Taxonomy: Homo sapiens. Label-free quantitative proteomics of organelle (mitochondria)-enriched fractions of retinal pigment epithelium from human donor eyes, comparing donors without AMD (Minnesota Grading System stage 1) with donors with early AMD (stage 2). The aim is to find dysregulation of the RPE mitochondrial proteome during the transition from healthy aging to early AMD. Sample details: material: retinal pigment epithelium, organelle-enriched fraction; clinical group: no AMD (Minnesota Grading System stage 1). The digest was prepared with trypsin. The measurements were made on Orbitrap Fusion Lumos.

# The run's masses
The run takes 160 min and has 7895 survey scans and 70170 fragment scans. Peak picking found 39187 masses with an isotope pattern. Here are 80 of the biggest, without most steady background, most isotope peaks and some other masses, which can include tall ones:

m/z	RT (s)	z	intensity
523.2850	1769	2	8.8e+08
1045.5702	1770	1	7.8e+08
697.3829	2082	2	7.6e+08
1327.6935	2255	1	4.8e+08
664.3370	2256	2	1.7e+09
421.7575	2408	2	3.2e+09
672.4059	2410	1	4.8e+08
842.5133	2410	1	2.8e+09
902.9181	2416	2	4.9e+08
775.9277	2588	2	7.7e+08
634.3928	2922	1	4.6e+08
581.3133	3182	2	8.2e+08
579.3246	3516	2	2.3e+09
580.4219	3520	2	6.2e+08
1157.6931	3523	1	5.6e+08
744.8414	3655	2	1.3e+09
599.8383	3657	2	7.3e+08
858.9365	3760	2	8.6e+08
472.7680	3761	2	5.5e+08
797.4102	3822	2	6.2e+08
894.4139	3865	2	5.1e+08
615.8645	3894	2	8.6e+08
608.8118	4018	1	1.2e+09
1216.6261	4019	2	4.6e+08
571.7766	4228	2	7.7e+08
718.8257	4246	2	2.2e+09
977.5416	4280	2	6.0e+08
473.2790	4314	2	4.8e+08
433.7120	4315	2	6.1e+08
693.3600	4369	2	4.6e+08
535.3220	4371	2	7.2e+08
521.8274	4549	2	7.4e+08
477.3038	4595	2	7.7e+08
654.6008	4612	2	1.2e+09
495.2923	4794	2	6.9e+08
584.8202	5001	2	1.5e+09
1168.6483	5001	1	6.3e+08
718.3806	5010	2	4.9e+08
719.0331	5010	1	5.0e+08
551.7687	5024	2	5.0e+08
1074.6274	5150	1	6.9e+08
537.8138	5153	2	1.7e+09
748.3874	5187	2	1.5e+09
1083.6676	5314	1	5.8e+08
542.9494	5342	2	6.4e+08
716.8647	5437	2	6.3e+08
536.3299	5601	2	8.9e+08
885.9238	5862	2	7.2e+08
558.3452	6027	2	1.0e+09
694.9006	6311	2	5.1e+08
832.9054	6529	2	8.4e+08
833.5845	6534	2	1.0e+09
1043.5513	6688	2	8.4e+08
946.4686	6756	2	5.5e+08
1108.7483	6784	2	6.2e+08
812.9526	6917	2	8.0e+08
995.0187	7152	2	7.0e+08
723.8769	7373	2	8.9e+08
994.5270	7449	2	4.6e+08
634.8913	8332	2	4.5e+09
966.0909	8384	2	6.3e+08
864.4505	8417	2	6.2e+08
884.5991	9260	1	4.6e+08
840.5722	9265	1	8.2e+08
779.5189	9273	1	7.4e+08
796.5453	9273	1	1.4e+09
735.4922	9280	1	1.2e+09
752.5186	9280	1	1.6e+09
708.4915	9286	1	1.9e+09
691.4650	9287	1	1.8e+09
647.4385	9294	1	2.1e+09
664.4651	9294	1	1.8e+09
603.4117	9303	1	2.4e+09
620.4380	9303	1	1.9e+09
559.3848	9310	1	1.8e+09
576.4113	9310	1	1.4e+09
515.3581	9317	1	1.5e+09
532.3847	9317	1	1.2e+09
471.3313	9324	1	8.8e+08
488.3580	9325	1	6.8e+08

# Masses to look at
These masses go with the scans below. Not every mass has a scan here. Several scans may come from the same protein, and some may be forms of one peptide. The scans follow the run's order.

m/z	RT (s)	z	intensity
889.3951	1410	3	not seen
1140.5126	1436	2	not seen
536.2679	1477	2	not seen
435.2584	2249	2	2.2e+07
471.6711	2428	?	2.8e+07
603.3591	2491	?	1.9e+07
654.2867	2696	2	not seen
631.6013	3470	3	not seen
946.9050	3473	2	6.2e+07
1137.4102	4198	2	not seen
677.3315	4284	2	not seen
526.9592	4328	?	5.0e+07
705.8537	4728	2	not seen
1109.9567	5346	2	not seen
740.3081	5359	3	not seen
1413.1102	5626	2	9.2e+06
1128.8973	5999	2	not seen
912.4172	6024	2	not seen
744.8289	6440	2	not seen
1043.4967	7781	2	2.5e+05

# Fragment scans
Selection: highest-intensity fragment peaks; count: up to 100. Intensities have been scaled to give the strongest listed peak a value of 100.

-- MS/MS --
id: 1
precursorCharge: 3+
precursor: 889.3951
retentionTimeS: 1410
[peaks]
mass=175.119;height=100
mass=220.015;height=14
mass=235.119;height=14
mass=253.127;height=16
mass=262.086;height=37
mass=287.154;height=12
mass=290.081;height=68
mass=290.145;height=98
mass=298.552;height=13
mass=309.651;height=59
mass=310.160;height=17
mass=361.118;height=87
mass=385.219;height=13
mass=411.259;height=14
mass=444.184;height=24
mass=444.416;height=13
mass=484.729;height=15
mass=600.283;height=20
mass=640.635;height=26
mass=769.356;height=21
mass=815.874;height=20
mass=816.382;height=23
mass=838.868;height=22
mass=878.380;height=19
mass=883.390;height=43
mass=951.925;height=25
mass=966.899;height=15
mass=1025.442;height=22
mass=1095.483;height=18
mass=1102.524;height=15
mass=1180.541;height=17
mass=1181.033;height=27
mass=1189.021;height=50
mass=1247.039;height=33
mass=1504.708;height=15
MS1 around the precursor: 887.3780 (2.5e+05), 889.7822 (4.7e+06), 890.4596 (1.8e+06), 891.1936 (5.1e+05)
Plausible peptides: {"C[Carbamidomethyl]EAVTADSRPHSPQYPHDGRDDR": 0.90}
Peak annotations: 175.119 -> y1 | 290.145 -> y2 | 309.651 -> y5++ | 769.356 -> y20+++ | 290.081 -> b2 | 361.118 -> b3 | 1189.021 -> b21++ | 600.283 -> y5-H2O | 951.925 -> y16-NH3++ | 1095.483 -> y19-NH3++ | 1180.541 -> y21-NH3++ | 262.086 -> a2 | 883.390 -> prec-H2O+++ | 235.119 -> internal-PH | 444.184 -> internal-DGRD | 1181.033 -> y21-NH3++ M+1

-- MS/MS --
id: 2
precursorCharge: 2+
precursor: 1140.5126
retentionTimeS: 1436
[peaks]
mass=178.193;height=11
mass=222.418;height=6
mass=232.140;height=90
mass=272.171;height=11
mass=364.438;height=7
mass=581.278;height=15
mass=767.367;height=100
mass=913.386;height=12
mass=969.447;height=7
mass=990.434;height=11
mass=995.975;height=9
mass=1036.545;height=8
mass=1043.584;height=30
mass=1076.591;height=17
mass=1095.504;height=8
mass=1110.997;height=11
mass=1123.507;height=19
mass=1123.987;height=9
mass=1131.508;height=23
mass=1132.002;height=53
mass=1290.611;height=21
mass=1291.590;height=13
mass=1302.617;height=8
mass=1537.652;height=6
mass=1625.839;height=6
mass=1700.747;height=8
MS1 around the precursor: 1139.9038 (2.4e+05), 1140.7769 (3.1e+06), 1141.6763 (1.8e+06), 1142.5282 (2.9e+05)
Plausible peptides: {"C[Carbamidomethyl]EAVTADSRPHSPQYPHDGR": 0.90}
Peak annotations: 232.140 -> y2 | 581.278 -> y5 | 969.447 -> y8 | 767.367 -> y13++ | 995.975 -> y18++ | 990.434 -> b9 | 1131.508 -> prec-H2O++ | 1132.002 -> prec-NH3++

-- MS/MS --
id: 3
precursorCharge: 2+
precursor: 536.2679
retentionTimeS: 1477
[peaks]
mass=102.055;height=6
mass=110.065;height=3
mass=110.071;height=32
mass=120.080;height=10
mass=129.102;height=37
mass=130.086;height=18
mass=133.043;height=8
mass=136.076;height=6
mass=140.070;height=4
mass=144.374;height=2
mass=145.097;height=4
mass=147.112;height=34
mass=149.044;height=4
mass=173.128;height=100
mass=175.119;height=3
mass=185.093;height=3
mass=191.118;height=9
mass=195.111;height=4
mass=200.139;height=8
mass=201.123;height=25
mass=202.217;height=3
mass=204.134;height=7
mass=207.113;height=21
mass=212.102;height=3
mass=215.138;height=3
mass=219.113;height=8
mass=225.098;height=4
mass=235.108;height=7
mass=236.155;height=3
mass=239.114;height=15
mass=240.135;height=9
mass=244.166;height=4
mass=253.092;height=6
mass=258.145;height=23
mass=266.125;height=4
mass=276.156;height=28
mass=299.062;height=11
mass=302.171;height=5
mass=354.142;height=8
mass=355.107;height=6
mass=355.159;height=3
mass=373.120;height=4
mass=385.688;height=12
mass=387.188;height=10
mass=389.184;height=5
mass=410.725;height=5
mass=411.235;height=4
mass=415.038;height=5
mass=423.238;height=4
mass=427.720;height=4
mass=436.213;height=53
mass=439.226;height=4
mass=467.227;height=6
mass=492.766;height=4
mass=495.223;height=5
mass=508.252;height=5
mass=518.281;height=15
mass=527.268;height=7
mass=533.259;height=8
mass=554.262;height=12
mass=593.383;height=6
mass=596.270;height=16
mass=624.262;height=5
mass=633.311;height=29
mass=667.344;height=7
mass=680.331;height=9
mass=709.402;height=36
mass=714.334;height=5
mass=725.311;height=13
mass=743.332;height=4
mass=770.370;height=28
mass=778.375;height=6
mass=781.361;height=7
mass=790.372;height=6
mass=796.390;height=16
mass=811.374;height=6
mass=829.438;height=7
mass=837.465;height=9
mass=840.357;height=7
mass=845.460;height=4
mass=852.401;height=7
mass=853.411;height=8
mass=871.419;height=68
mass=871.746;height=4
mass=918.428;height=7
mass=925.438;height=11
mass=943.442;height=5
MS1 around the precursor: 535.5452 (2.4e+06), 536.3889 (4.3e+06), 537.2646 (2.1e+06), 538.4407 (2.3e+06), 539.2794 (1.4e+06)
Plausible peptides: {"SITHDIEEK": 0.99}
Peak annotations: 147.112 -> y1 | 276.156 -> y2 | 518.281 -> y4 | 633.311 -> y5 | 770.370 -> y6 | 385.688 -> y6++ | 871.419 -> y7 | 436.213 -> y7++ | 201.123 -> b2 | 302.171 -> b3 | 439.226 -> b4 | 554.262 -> b5 | 667.344 -> b6 | 796.390 -> b7 | 925.438 -> b8 | 129.102 -> y1-H2O | 130.086 -> y1-NH3 | 258.145 -> y2-H2O | 387.188 -> y3-H2O | 853.411 -> y7-H2O | 778.375 -> b7-H2O | 173.128 -> a2 | 411.235 -> a4 | 527.268 -> prec-H2O++ | 215.138 -> internal-IT | 225.098 -> internal-HD-CO | 239.114 -> internal-TH | 253.092 -> internal-HD | 354.142 -> internal-THD | 467.227 -> internal-ITHD | 495.223 -> internal-HDIE | 102.055 -> Imm-E | 110.071 -> Imm-H

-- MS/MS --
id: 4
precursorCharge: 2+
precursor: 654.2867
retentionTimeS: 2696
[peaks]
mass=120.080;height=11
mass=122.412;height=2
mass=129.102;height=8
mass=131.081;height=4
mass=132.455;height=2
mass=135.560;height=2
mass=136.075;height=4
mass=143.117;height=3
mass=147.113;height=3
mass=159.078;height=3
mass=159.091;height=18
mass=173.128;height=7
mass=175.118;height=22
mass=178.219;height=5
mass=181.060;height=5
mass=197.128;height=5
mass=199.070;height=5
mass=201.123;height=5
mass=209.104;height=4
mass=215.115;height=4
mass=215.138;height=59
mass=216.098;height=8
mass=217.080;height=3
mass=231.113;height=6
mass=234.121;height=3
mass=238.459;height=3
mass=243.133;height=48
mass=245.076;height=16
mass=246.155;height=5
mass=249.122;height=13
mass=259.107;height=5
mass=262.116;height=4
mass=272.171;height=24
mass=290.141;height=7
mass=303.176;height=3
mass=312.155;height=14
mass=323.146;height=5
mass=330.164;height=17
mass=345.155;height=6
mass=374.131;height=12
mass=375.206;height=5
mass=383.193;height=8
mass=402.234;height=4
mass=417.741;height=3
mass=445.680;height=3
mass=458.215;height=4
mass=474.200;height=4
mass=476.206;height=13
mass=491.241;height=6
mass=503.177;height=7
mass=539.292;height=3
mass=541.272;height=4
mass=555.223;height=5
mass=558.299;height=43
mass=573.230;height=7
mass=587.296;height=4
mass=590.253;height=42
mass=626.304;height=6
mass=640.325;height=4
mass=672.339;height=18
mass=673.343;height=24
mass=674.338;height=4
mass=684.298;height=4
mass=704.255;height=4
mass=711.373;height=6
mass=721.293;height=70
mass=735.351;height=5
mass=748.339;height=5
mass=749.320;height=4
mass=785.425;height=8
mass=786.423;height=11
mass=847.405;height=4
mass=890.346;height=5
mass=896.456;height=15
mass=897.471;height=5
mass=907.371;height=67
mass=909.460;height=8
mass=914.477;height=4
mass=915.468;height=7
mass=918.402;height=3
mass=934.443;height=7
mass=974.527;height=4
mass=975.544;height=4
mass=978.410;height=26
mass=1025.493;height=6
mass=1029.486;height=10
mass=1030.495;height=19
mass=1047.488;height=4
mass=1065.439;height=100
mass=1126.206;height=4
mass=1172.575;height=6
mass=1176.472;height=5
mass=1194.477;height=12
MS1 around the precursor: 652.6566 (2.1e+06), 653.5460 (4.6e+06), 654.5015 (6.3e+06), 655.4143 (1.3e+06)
Plausible peptides: {"IESAWMNGEDR": 0.99}
Peak annotations: 175.118 -> y1 | 290.141 -> y2 | 476.206 -> y4 | 590.253 -> y5 | 721.293 -> y6 | 907.371 -> y7 | 978.410 -> y8 | 1065.439 -> y9 | 1194.477 -> y10 | 243.133 -> b2 | 330.164 -> b3 | 573.230 -> y5-NH3 | 704.255 -> y6-NH3 | 890.346 -> y7-NH3 | 445.680 -> y7-NH3++ | 1176.472 -> y10-H2O | 312.155 -> b3-H2O | 383.193 -> b4-H2O | 215.138 -> a2 | 199.070 -> internal-ES-H2O | 217.080 -> internal-ES | 245.076 -> internal-ED | 345.155 -> internal-SAW | 474.200 -> internal-ESAW | 159.091 -> Imm-W

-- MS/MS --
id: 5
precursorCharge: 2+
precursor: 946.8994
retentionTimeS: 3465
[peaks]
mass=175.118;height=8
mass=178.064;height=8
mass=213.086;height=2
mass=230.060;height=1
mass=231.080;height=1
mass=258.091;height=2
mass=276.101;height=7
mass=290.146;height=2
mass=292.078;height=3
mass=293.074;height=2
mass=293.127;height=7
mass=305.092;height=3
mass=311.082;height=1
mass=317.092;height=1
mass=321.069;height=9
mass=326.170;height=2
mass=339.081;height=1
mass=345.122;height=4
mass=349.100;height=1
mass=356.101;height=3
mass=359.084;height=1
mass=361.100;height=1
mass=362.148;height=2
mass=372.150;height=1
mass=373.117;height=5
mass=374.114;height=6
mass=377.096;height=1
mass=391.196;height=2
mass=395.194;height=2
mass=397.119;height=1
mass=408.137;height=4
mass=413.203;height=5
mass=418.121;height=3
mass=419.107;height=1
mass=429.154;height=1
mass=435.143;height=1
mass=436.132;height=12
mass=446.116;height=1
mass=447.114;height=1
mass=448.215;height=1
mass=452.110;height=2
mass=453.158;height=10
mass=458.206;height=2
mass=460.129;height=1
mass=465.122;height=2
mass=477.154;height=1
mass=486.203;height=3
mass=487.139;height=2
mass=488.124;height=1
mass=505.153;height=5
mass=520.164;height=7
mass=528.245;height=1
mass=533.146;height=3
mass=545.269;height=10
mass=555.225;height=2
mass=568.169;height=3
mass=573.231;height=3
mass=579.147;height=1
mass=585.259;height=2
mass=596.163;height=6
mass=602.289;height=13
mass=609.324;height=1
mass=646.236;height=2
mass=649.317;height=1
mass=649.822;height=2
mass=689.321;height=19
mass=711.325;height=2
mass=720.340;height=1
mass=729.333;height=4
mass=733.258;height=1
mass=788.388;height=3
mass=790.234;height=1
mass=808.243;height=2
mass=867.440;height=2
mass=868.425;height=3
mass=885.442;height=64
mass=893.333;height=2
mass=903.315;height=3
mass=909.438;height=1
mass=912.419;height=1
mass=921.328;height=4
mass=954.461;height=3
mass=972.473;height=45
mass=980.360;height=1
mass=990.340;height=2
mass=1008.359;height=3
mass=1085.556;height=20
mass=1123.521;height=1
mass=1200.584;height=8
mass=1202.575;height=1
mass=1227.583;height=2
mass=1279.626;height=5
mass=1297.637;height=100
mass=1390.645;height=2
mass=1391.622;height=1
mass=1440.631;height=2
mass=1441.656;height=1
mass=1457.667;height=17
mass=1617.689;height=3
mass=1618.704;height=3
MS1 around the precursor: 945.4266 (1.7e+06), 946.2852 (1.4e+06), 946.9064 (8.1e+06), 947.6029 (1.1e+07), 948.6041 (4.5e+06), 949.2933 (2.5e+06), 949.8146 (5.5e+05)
Plausible peptides: {"SGMC[Carbamidomethyl]C[Carbamidomethyl]PDLSPVSGPGTDR": 0.99}
Peak annotations: 175.118 -> y1 | 290.146 -> y2 | 391.196 -> y3 | 448.215 -> y4 | 545.269 -> y5 | 602.289 -> y6 | 689.321 -> y7 | 788.388 -> y8 | 885.442 -> y9 | 972.473 -> y10 | 1085.556 -> y11 | 1200.584 -> y12 | 1297.637 -> y13 | 649.317 -> y13++ | 1457.667 -> y14 | 729.333 -> y14++ | 1617.689 -> y15 | 276.101 -> b3 | 436.132 -> b4 | 596.163 -> b5 | 808.243 -> b7 | 921.328 -> b8 | 1008.359 -> b9 | 528.245 -> y5-NH3 | 585.259 -> y6-NH3 | 867.440 -> y9-H2O | 868.425 -> y9-NH3 | 954.461 -> y10-H2O | 1279.626 -> y13-H2O | 1440.631 -> y14-NH3 | 720.340 -> y14-H2O++ | 258.091 -> b3-H2O | 418.121 -> b4-H2O | 790.234 -> b7-H2O | 903.315 -> b8-H2O | 990.340 -> b9-H2O | 408.137 -> a4 | 568.169 -> a5 | 893.333 -> a8 | 980.360 -> a9 | 213.086 -> internal-PD | 292.078 -> internal-MC[Carbamidomethyl] | 293.074 -> internal-C[Carbamidomethyl]C[Carbamidomethyl]-CO | 321.069 -> internal-C[Carbamidomethyl]C[Carbamidomethyl] | 326.170 -> internal-PDL | 349.100 -> internal-GMC[Carbamidomethyl] | 373.117 -> internal-C[Carbamidomethyl]PD | 413.203 -> internal-PDLS | 452.110 -> internal-MC[Carbamidomethyl]C[Carbamidomethyl] | 486.203 -> internal-C[Carbamidomethyl]PDL | 533.146 -> internal-C[Carbamidomethyl]C[Carbamidomethyl]PD | 609.324 -> internal-PDLSPV | 649.822 -> y13++ M+1 | 1618.704 -> y15 M+1

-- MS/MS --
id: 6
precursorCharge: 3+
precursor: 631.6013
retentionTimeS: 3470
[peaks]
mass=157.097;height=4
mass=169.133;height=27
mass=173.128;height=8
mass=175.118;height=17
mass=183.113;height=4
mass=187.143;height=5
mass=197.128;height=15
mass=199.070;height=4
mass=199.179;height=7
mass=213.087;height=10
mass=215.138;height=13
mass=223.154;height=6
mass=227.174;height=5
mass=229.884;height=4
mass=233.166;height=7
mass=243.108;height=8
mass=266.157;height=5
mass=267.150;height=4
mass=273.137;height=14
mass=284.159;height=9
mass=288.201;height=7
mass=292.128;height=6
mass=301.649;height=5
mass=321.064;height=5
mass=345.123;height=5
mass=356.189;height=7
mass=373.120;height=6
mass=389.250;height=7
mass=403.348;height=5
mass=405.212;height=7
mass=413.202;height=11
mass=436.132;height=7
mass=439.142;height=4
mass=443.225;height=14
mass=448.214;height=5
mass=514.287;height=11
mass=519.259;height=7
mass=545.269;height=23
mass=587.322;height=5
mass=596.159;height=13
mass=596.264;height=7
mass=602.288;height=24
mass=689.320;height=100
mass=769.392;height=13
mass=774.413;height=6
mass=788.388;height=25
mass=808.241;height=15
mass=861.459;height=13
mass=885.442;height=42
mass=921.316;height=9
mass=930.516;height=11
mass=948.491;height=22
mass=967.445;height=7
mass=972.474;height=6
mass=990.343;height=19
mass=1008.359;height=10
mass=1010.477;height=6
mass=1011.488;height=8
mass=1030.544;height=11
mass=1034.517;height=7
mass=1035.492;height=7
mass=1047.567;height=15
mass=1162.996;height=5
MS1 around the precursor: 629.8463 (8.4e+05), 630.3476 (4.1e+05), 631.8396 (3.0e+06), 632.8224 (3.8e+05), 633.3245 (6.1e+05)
The same neutral mass as scan 5, at another charge and at about the same time. The peaks in common include scan 5's y1, y4, y5, y6, y7, y8, y9 and y10.
Plausible peptides: {"SGMC[Carbamidomethyl]C[Carbamidomethyl]PDLSPVSGPGTDR": 0.99}
Peak annotations: 175.118 -> y1 | 448.214 -> y4 | 545.269 -> y5 | 273.137 -> y5++ | 602.288 -> y6 | 301.649 -> y6++ | 689.320 -> y7 | 788.388 -> y8 | 885.442 -> y9 | 443.225 -> y9++ | 972.474 -> y10 | 436.132 -> b4 | 596.159 -> b5 | 808.241 -> b7 | 1008.359 -> b9 | 990.343 -> b9-H2O | 169.133 -> internal-PV-CO | 197.128 -> internal-PV | 213.087 -> internal-PD | 284.159 -> internal-SPV | 373.120 -> internal-C[Carbamidomethyl]PD | 413.202 -> internal-PDLS

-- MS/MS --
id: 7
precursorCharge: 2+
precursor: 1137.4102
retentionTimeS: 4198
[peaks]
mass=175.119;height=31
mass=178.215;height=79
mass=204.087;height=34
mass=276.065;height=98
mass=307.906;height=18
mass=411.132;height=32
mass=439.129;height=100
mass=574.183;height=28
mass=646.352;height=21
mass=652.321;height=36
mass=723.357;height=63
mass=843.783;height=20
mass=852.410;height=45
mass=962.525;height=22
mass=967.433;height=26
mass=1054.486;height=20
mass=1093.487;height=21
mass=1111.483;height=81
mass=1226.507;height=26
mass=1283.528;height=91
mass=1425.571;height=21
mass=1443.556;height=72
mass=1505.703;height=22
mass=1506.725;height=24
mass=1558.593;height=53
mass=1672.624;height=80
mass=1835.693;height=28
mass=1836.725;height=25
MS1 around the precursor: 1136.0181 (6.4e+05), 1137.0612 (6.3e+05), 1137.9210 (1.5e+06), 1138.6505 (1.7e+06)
Plausible peptides: {"C[Carbamidomethyl]DYYNDC[Carbamidomethyl]GDGSDEAGC[Carbamidomethyl]LFR": 0.99}
Peak annotations: 175.119 -> y1 | 652.321 -> y5 | 723.357 -> y6 | 852.410 -> y7 | 967.433 -> y8 | 1111.483 -> y10 | 1226.507 -> y11 | 1283.528 -> y12 | 1443.556 -> y13 | 1558.593 -> y14 | 1672.624 -> y15 | 1835.693 -> y16 | 276.065 -> b2 | 439.129 -> b3 | 1093.487 -> y10-H2O | 1425.571 -> y13-H2O | 411.132 -> a3

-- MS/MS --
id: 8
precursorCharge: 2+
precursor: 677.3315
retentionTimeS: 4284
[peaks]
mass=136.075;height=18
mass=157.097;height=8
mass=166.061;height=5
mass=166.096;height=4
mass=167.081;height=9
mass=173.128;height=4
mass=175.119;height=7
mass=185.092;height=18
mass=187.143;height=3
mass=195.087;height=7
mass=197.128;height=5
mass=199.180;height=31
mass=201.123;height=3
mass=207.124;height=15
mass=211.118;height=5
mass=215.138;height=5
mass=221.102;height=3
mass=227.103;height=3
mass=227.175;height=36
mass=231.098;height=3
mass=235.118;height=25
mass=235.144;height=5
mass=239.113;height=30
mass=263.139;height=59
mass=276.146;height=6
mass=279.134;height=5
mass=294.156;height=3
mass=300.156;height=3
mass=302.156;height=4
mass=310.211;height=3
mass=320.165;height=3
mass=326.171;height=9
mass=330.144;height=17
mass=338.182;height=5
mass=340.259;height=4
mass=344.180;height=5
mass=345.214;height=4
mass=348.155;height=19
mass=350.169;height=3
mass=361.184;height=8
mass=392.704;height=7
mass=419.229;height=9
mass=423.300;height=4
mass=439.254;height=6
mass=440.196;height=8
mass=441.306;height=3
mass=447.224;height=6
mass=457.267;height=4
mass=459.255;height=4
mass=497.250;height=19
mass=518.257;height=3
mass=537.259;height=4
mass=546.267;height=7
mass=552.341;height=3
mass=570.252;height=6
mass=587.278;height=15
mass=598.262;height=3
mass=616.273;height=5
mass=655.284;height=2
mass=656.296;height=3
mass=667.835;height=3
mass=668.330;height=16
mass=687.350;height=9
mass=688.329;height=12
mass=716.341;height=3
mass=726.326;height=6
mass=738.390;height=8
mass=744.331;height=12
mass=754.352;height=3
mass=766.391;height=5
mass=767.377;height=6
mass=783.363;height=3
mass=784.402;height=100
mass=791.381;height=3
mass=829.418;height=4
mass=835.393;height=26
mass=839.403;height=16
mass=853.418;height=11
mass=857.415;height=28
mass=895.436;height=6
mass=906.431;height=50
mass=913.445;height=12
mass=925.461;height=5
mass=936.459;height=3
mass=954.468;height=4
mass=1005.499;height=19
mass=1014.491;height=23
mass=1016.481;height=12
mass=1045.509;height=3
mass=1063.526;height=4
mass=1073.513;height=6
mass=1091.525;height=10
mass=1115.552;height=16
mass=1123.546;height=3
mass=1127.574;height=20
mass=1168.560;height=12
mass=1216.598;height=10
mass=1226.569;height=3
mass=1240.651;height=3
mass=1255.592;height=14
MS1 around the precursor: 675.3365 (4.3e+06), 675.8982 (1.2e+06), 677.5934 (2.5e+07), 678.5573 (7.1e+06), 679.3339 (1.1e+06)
Plausible peptides: {"HTVYDGALPHPF": 0.99}
Peak annotations: 263.139 -> y2 | 497.250 -> y4 | 738.390 -> y7 | 853.418 -> y8 | 1016.481 -> y9 | 1115.552 -> y10 | 1216.598 -> y11 | 239.113 -> b2 | 338.182 -> b3 | 616.273 -> b5 | 744.331 -> b7 | 857.415 -> b8 | 954.468 -> b9 | 1091.525 -> b10 | 546.267 -> b10++ | 221.102 -> b2-H2O | 598.262 -> b5-H2O | 655.284 -> b6-H2O | 726.326 -> b7-H2O | 839.403 -> b8-H2O | 936.459 -> b9-H2O | 1073.513 -> b10-H2O | 537.259 -> b10-H2O++ | 211.118 -> a2 | 829.418 -> a8 | 1063.526 -> a10 | 668.330 -> prec-H2O++ | 136.075 -> Imm-Y

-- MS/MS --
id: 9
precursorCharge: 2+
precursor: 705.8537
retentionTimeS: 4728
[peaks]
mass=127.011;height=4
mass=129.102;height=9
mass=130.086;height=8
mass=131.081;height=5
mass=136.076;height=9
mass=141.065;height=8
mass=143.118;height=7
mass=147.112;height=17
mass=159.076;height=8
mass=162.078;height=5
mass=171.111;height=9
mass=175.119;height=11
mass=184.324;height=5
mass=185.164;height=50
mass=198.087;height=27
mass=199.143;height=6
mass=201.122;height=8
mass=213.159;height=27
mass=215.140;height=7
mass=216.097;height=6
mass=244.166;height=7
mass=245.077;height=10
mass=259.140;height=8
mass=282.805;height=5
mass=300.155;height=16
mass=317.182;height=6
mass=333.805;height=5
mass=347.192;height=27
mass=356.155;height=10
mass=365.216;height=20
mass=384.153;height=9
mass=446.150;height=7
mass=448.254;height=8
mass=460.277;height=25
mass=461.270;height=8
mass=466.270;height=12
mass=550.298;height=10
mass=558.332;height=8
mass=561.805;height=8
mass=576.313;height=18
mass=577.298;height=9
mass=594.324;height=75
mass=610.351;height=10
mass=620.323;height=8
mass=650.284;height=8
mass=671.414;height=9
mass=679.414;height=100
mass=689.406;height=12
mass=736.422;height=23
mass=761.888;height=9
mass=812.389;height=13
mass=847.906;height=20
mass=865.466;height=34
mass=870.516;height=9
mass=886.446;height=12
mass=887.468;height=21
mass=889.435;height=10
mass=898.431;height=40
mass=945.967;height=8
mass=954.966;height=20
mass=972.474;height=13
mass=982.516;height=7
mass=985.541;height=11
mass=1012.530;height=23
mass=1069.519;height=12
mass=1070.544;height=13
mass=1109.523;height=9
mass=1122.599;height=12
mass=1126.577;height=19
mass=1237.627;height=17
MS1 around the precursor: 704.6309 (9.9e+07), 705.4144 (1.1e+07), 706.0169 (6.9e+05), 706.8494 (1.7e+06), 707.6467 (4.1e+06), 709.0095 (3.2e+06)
Plausible peptides: no reliable match

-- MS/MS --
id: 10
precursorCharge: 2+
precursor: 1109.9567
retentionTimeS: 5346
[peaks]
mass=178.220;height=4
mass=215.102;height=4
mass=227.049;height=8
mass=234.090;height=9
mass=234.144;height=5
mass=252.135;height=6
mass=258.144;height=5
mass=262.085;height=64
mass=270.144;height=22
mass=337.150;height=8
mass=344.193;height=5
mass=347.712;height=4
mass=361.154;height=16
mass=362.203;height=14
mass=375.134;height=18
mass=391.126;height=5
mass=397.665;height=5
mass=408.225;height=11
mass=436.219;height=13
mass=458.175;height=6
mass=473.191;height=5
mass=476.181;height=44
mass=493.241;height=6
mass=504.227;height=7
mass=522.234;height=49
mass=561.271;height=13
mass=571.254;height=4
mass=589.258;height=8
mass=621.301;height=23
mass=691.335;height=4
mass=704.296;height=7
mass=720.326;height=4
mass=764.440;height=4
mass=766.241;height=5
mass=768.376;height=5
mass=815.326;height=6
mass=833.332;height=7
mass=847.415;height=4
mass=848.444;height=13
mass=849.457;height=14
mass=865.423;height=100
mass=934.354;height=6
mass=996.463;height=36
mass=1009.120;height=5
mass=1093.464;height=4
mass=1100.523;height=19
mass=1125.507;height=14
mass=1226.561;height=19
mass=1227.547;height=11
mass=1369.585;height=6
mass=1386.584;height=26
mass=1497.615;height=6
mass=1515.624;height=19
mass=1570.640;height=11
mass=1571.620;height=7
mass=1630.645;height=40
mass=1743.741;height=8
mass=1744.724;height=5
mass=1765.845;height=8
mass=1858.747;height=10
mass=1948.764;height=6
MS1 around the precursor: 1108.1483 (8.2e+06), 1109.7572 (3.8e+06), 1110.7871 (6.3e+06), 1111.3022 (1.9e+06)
Plausible peptides: {"TC[Carbamidomethyl]VDIDEC[Carbamidomethyl]TEMPFVC[Carbamidomethyl]SQK": 0.99}
Peak annotations: 362.203 -> y3 | 522.234 -> y4 | 621.301 -> y5 | 768.376 -> y6 | 865.423 -> y7 | 996.463 -> y8 | 1125.507 -> y9 | 1226.561 -> y10 | 1386.584 -> y11 | 1515.624 -> y12 | 1630.645 -> y13 | 1743.741 -> y14 | 1858.747 -> y15 | 262.085 -> b2 | 361.154 -> b3 | 476.181 -> b4 | 589.258 -> b5 | 704.296 -> b6 | 833.332 -> b7 | 258.144 -> y2-NH3 | 344.193 -> y3-H2O | 504.227 -> y4-H2O | 847.415 -> y7-H2O | 1497.615 -> y12-H2O | 458.175 -> b4-H2O | 571.254 -> b5-H2O | 815.326 -> b7-H2O | 234.090 -> a2 | 561.271 -> a5 | 215.102 -> internal-VD | 375.134 -> internal-C[Carbamidomethyl]VD | 391.126 -> internal-EC[Carbamidomethyl]T

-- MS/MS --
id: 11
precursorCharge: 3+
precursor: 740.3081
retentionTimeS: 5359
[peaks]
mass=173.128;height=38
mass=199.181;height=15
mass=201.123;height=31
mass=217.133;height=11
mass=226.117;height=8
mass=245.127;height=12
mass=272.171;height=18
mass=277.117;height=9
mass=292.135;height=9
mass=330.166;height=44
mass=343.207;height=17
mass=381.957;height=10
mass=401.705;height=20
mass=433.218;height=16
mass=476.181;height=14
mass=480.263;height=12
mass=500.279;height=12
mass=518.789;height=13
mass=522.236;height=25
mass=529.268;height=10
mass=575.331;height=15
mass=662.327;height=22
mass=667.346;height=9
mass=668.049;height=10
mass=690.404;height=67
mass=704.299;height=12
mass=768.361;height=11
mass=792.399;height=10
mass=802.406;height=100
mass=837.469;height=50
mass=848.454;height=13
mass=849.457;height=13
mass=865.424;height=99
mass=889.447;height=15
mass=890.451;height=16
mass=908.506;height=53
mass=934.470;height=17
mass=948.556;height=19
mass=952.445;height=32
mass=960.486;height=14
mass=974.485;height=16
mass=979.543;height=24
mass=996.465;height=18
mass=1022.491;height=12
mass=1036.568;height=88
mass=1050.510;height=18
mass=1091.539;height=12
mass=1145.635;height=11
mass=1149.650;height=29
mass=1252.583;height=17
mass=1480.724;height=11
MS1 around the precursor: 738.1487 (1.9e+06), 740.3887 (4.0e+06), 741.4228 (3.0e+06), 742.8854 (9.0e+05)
Same neutral mass as scan 10, at another charge and at about the same time. The peaks in common include that scan's b4, b6, y4, y6, y7 and y8.
Plausible peptides: {"TC[Carbamidomethyl]VDIDEC[Carbamidomethyl]TEMPFVC[Carbamidomethyl]SQK": 0.90}
Peak annotations: 522.236 -> y4 | 768.361 -> y6 | 865.424 -> y7 | 433.218 -> y7++ | 996.465 -> y8 | 476.181 -> b4 | 704.299 -> b6

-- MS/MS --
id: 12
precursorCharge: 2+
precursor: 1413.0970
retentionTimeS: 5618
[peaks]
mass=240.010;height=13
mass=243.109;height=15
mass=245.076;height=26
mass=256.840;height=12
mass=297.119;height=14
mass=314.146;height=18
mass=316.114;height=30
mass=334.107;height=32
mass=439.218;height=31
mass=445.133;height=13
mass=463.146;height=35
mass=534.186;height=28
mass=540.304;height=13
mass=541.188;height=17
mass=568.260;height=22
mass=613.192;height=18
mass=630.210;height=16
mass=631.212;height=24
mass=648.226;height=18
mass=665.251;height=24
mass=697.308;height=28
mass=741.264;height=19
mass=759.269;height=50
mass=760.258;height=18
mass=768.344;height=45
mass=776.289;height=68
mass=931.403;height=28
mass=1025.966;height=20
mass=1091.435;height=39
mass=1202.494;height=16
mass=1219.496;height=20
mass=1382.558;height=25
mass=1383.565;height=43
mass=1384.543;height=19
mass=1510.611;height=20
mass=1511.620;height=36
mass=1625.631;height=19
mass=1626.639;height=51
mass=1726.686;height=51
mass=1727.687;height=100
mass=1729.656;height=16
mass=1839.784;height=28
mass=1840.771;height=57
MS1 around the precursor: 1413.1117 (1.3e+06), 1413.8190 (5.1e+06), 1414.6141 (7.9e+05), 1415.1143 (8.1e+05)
Plausible peptides: {"SMDEANQPLLTDQYQC[Carbamidomethyl]YAEEYEK": 0.99}
Peak annotations: 439.218 -> y3 | 568.260 -> y4 | 697.308 -> y5 | 768.344 -> y6 | 931.403 -> y7 | 1091.435 -> y8 | 1219.496 -> y9 | 1382.558 -> y10 | 1510.611 -> y11 | 1625.631 -> y12 | 1726.686 -> y13 | 1839.784 -> y14 | 334.107 -> b3 | 463.146 -> b4 | 534.186 -> b5 | 648.226 -> b6 | 776.289 -> b7 | 445.133 -> b4-H2O | 630.210 -> b6-H2O | 759.269 -> b7-NH3 | 243.109 -> internal-NQ | 245.076 -> internal-DE | 314.146 -> internal-ANQ | 316.114 -> internal-DEA | 540.304 -> internal-PLLTD | 1511.620 -> y11 M+1 | 1727.687 -> y13 M+1

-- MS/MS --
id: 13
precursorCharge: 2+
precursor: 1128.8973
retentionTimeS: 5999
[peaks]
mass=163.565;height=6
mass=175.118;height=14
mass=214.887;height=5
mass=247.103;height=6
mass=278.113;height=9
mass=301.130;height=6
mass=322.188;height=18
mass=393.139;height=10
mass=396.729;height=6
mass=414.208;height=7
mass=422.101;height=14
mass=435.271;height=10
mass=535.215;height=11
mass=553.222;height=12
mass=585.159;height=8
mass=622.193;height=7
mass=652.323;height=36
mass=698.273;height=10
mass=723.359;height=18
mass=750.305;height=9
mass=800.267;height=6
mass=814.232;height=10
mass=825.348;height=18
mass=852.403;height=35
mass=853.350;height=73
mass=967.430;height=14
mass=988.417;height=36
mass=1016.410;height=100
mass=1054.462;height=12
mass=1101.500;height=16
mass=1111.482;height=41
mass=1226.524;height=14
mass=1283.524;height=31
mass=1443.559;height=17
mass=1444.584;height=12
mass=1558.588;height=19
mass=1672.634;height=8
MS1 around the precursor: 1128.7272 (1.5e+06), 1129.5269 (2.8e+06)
Compared with scan 7, this peptide measures about 17.03 Da lighter. The peaks in common include scan 7's y6, y7, y8, y10, y12, y13, y14 and y15. Moved by the same mass: that scan's b3 to 422.101.
Plausible peptides: {"C[Pyro-carbamidomethyl]DYYNDC[Carbamidomethyl]GDGSDEAGC[Carbamidomethyl]LFR": 0.70, "none of these": 0.30}
Peak annotations: 175.118 -> y1 | 322.188 -> y2 | 435.271 -> y3 | 652.323 -> y5 | 723.359 -> y6 | 852.403 -> y7 | 967.430 -> y8 | 1054.462 -> y9 | 1111.482 -> y10 | 1283.524 -> y12 | 1443.559 -> y13 | 1558.588 -> y14 | 1672.634 -> y15 | 422.101 -> b3 | 585.159 -> b4 | 814.232 -> b6 | 278.113 -> internal-YN | 393.139 -> internal-YND

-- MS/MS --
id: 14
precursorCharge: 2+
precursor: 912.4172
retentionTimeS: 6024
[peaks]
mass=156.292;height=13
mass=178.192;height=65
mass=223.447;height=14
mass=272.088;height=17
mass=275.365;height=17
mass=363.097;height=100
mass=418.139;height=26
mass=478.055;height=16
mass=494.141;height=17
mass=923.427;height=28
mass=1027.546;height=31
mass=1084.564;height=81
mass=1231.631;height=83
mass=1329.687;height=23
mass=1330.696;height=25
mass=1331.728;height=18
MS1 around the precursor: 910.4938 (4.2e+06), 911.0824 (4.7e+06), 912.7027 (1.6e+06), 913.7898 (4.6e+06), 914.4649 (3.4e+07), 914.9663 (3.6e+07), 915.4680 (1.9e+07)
Plausible peptides: {"SC[Carbamidomethyl]DMVFGPANLGEDAIK": 0.90}
Peak annotations: 1027.546 -> y10 | 1084.564 -> y11 | 1231.631 -> y12 | 1330.696 -> y13 | 363.097 -> b3 | 494.141 -> b4

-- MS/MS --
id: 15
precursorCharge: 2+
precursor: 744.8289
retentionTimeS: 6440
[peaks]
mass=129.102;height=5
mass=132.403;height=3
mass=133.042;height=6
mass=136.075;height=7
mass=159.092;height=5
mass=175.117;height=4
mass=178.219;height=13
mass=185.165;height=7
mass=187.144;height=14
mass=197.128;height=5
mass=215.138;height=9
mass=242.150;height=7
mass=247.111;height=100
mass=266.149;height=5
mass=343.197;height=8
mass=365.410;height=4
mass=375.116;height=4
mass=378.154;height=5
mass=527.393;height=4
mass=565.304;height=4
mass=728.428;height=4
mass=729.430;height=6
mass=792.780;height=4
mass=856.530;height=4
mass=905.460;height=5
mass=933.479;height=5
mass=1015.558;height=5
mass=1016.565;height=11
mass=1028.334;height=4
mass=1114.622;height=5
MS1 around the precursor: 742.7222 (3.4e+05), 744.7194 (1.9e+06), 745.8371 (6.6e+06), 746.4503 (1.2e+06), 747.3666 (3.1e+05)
Plausible peptides: {"TLQLSGSTYC[Carbamidomethyl]MPM": 0.70, "none of these": 0.30}
Peak annotations: 247.111 -> y2 | 378.154 -> y3 | 215.138 -> b2 | 343.197 -> b3 | 197.128 -> b2-H2O | 933.479 -> b9-H2O | 187.144 -> a2 | 242.150 -> internal-LQ | 133.042 -> Imm-C(cam) | 136.075 -> Imm-Y

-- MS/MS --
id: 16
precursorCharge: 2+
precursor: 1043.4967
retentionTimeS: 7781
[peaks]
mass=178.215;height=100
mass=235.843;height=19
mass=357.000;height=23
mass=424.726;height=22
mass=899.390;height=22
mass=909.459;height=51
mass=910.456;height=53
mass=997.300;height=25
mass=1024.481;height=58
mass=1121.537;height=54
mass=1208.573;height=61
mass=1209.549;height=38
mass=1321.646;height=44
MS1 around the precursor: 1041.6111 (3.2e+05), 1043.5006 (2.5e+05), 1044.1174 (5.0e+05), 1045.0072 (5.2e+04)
Plausible peptides: {"SNFDSTLISPN[Deamidated]SVFSQWR": 0.90}
Peak annotations: 909.459 -> y7 | 1024.481 -> y8 | 1121.537 -> y9 | 1208.573 -> y10 | 1321.646 -> y11 | 910.456 -> y7 M+1

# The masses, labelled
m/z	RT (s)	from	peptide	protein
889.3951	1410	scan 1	C[Carbamidomethyl]EAVTADSRPHSPQYPHDGRDDR	TYRP1
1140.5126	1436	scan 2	C[Carbamidomethyl]EAVTADSRPHSPQYPHDGR	TYRP1
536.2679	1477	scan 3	SITHDIEEK	SEPTIN9
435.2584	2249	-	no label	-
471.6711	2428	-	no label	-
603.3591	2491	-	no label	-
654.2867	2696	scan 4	IESAWMNGEDR	LRP2
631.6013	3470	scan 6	SGMC[Carbamidomethyl]C[Carbamidomethyl]PDLSPVSGPGTDR	TYRP1
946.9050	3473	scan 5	SGMC[Carbamidomethyl]C[Carbamidomethyl]PDLSPVSGPGTDR	TYRP1
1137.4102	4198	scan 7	C[Carbamidomethyl]DYYNDC[Carbamidomethyl]GDGSDEAGC[Carbamidomethyl]LFR	LRP2
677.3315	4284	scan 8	HTVYDGALPHPF	LRP2
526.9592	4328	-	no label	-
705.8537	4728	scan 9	no label	-
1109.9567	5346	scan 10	TC[Carbamidomethyl]VDIDEC[Carbamidomethyl]TEMPFVC[Carbamidomethyl]SQK	LRP2
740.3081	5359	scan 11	TC[Carbamidomethyl]VDIDEC[Carbamidomethyl]TEMPFVC[Carbamidomethyl]SQK	LRP2
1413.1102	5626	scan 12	SMDEANQPLLTDQYQC[Carbamidomethyl]YAEEYEK	TYRP1
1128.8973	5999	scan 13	C[Pyro-carbamidomethyl]DYYNDC[Carbamidomethyl]GDGSDEAGC[Carbamidomethyl]LFR (uncertain)	LRP2, if the peptide is right
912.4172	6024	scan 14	SC[Carbamidomethyl]DMVFGPANLGEDAIK	TRPM7
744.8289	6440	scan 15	TLQLSGSTYC[Carbamidomethyl]MPM (uncertain)	LRP2, if the peptide is right
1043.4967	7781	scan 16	SNFDSTLISPN[Deamidated]SVFSQWR	TYRP1

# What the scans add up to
- Scans 1, 2, 5, 6, 12 and 16: 5 peptides of 5,6-dihydroxyindole-2-carboxylic acid oxidase (TYRP1, P17643). These scans cover residues 38-55, 65-87, 270-287 and 506-528 of its 537 residues.
- Scans 4, 7, 8, 10 and 11: 4 peptides of Low-density lipoprotein receptor-related protein 2 (LRP2, P98164). These scans cover residues 2760-2778, 3149-3166, 3400-3411 and 4210-4220 of its 4655 residues. Scans 13 and 15 may belong here too.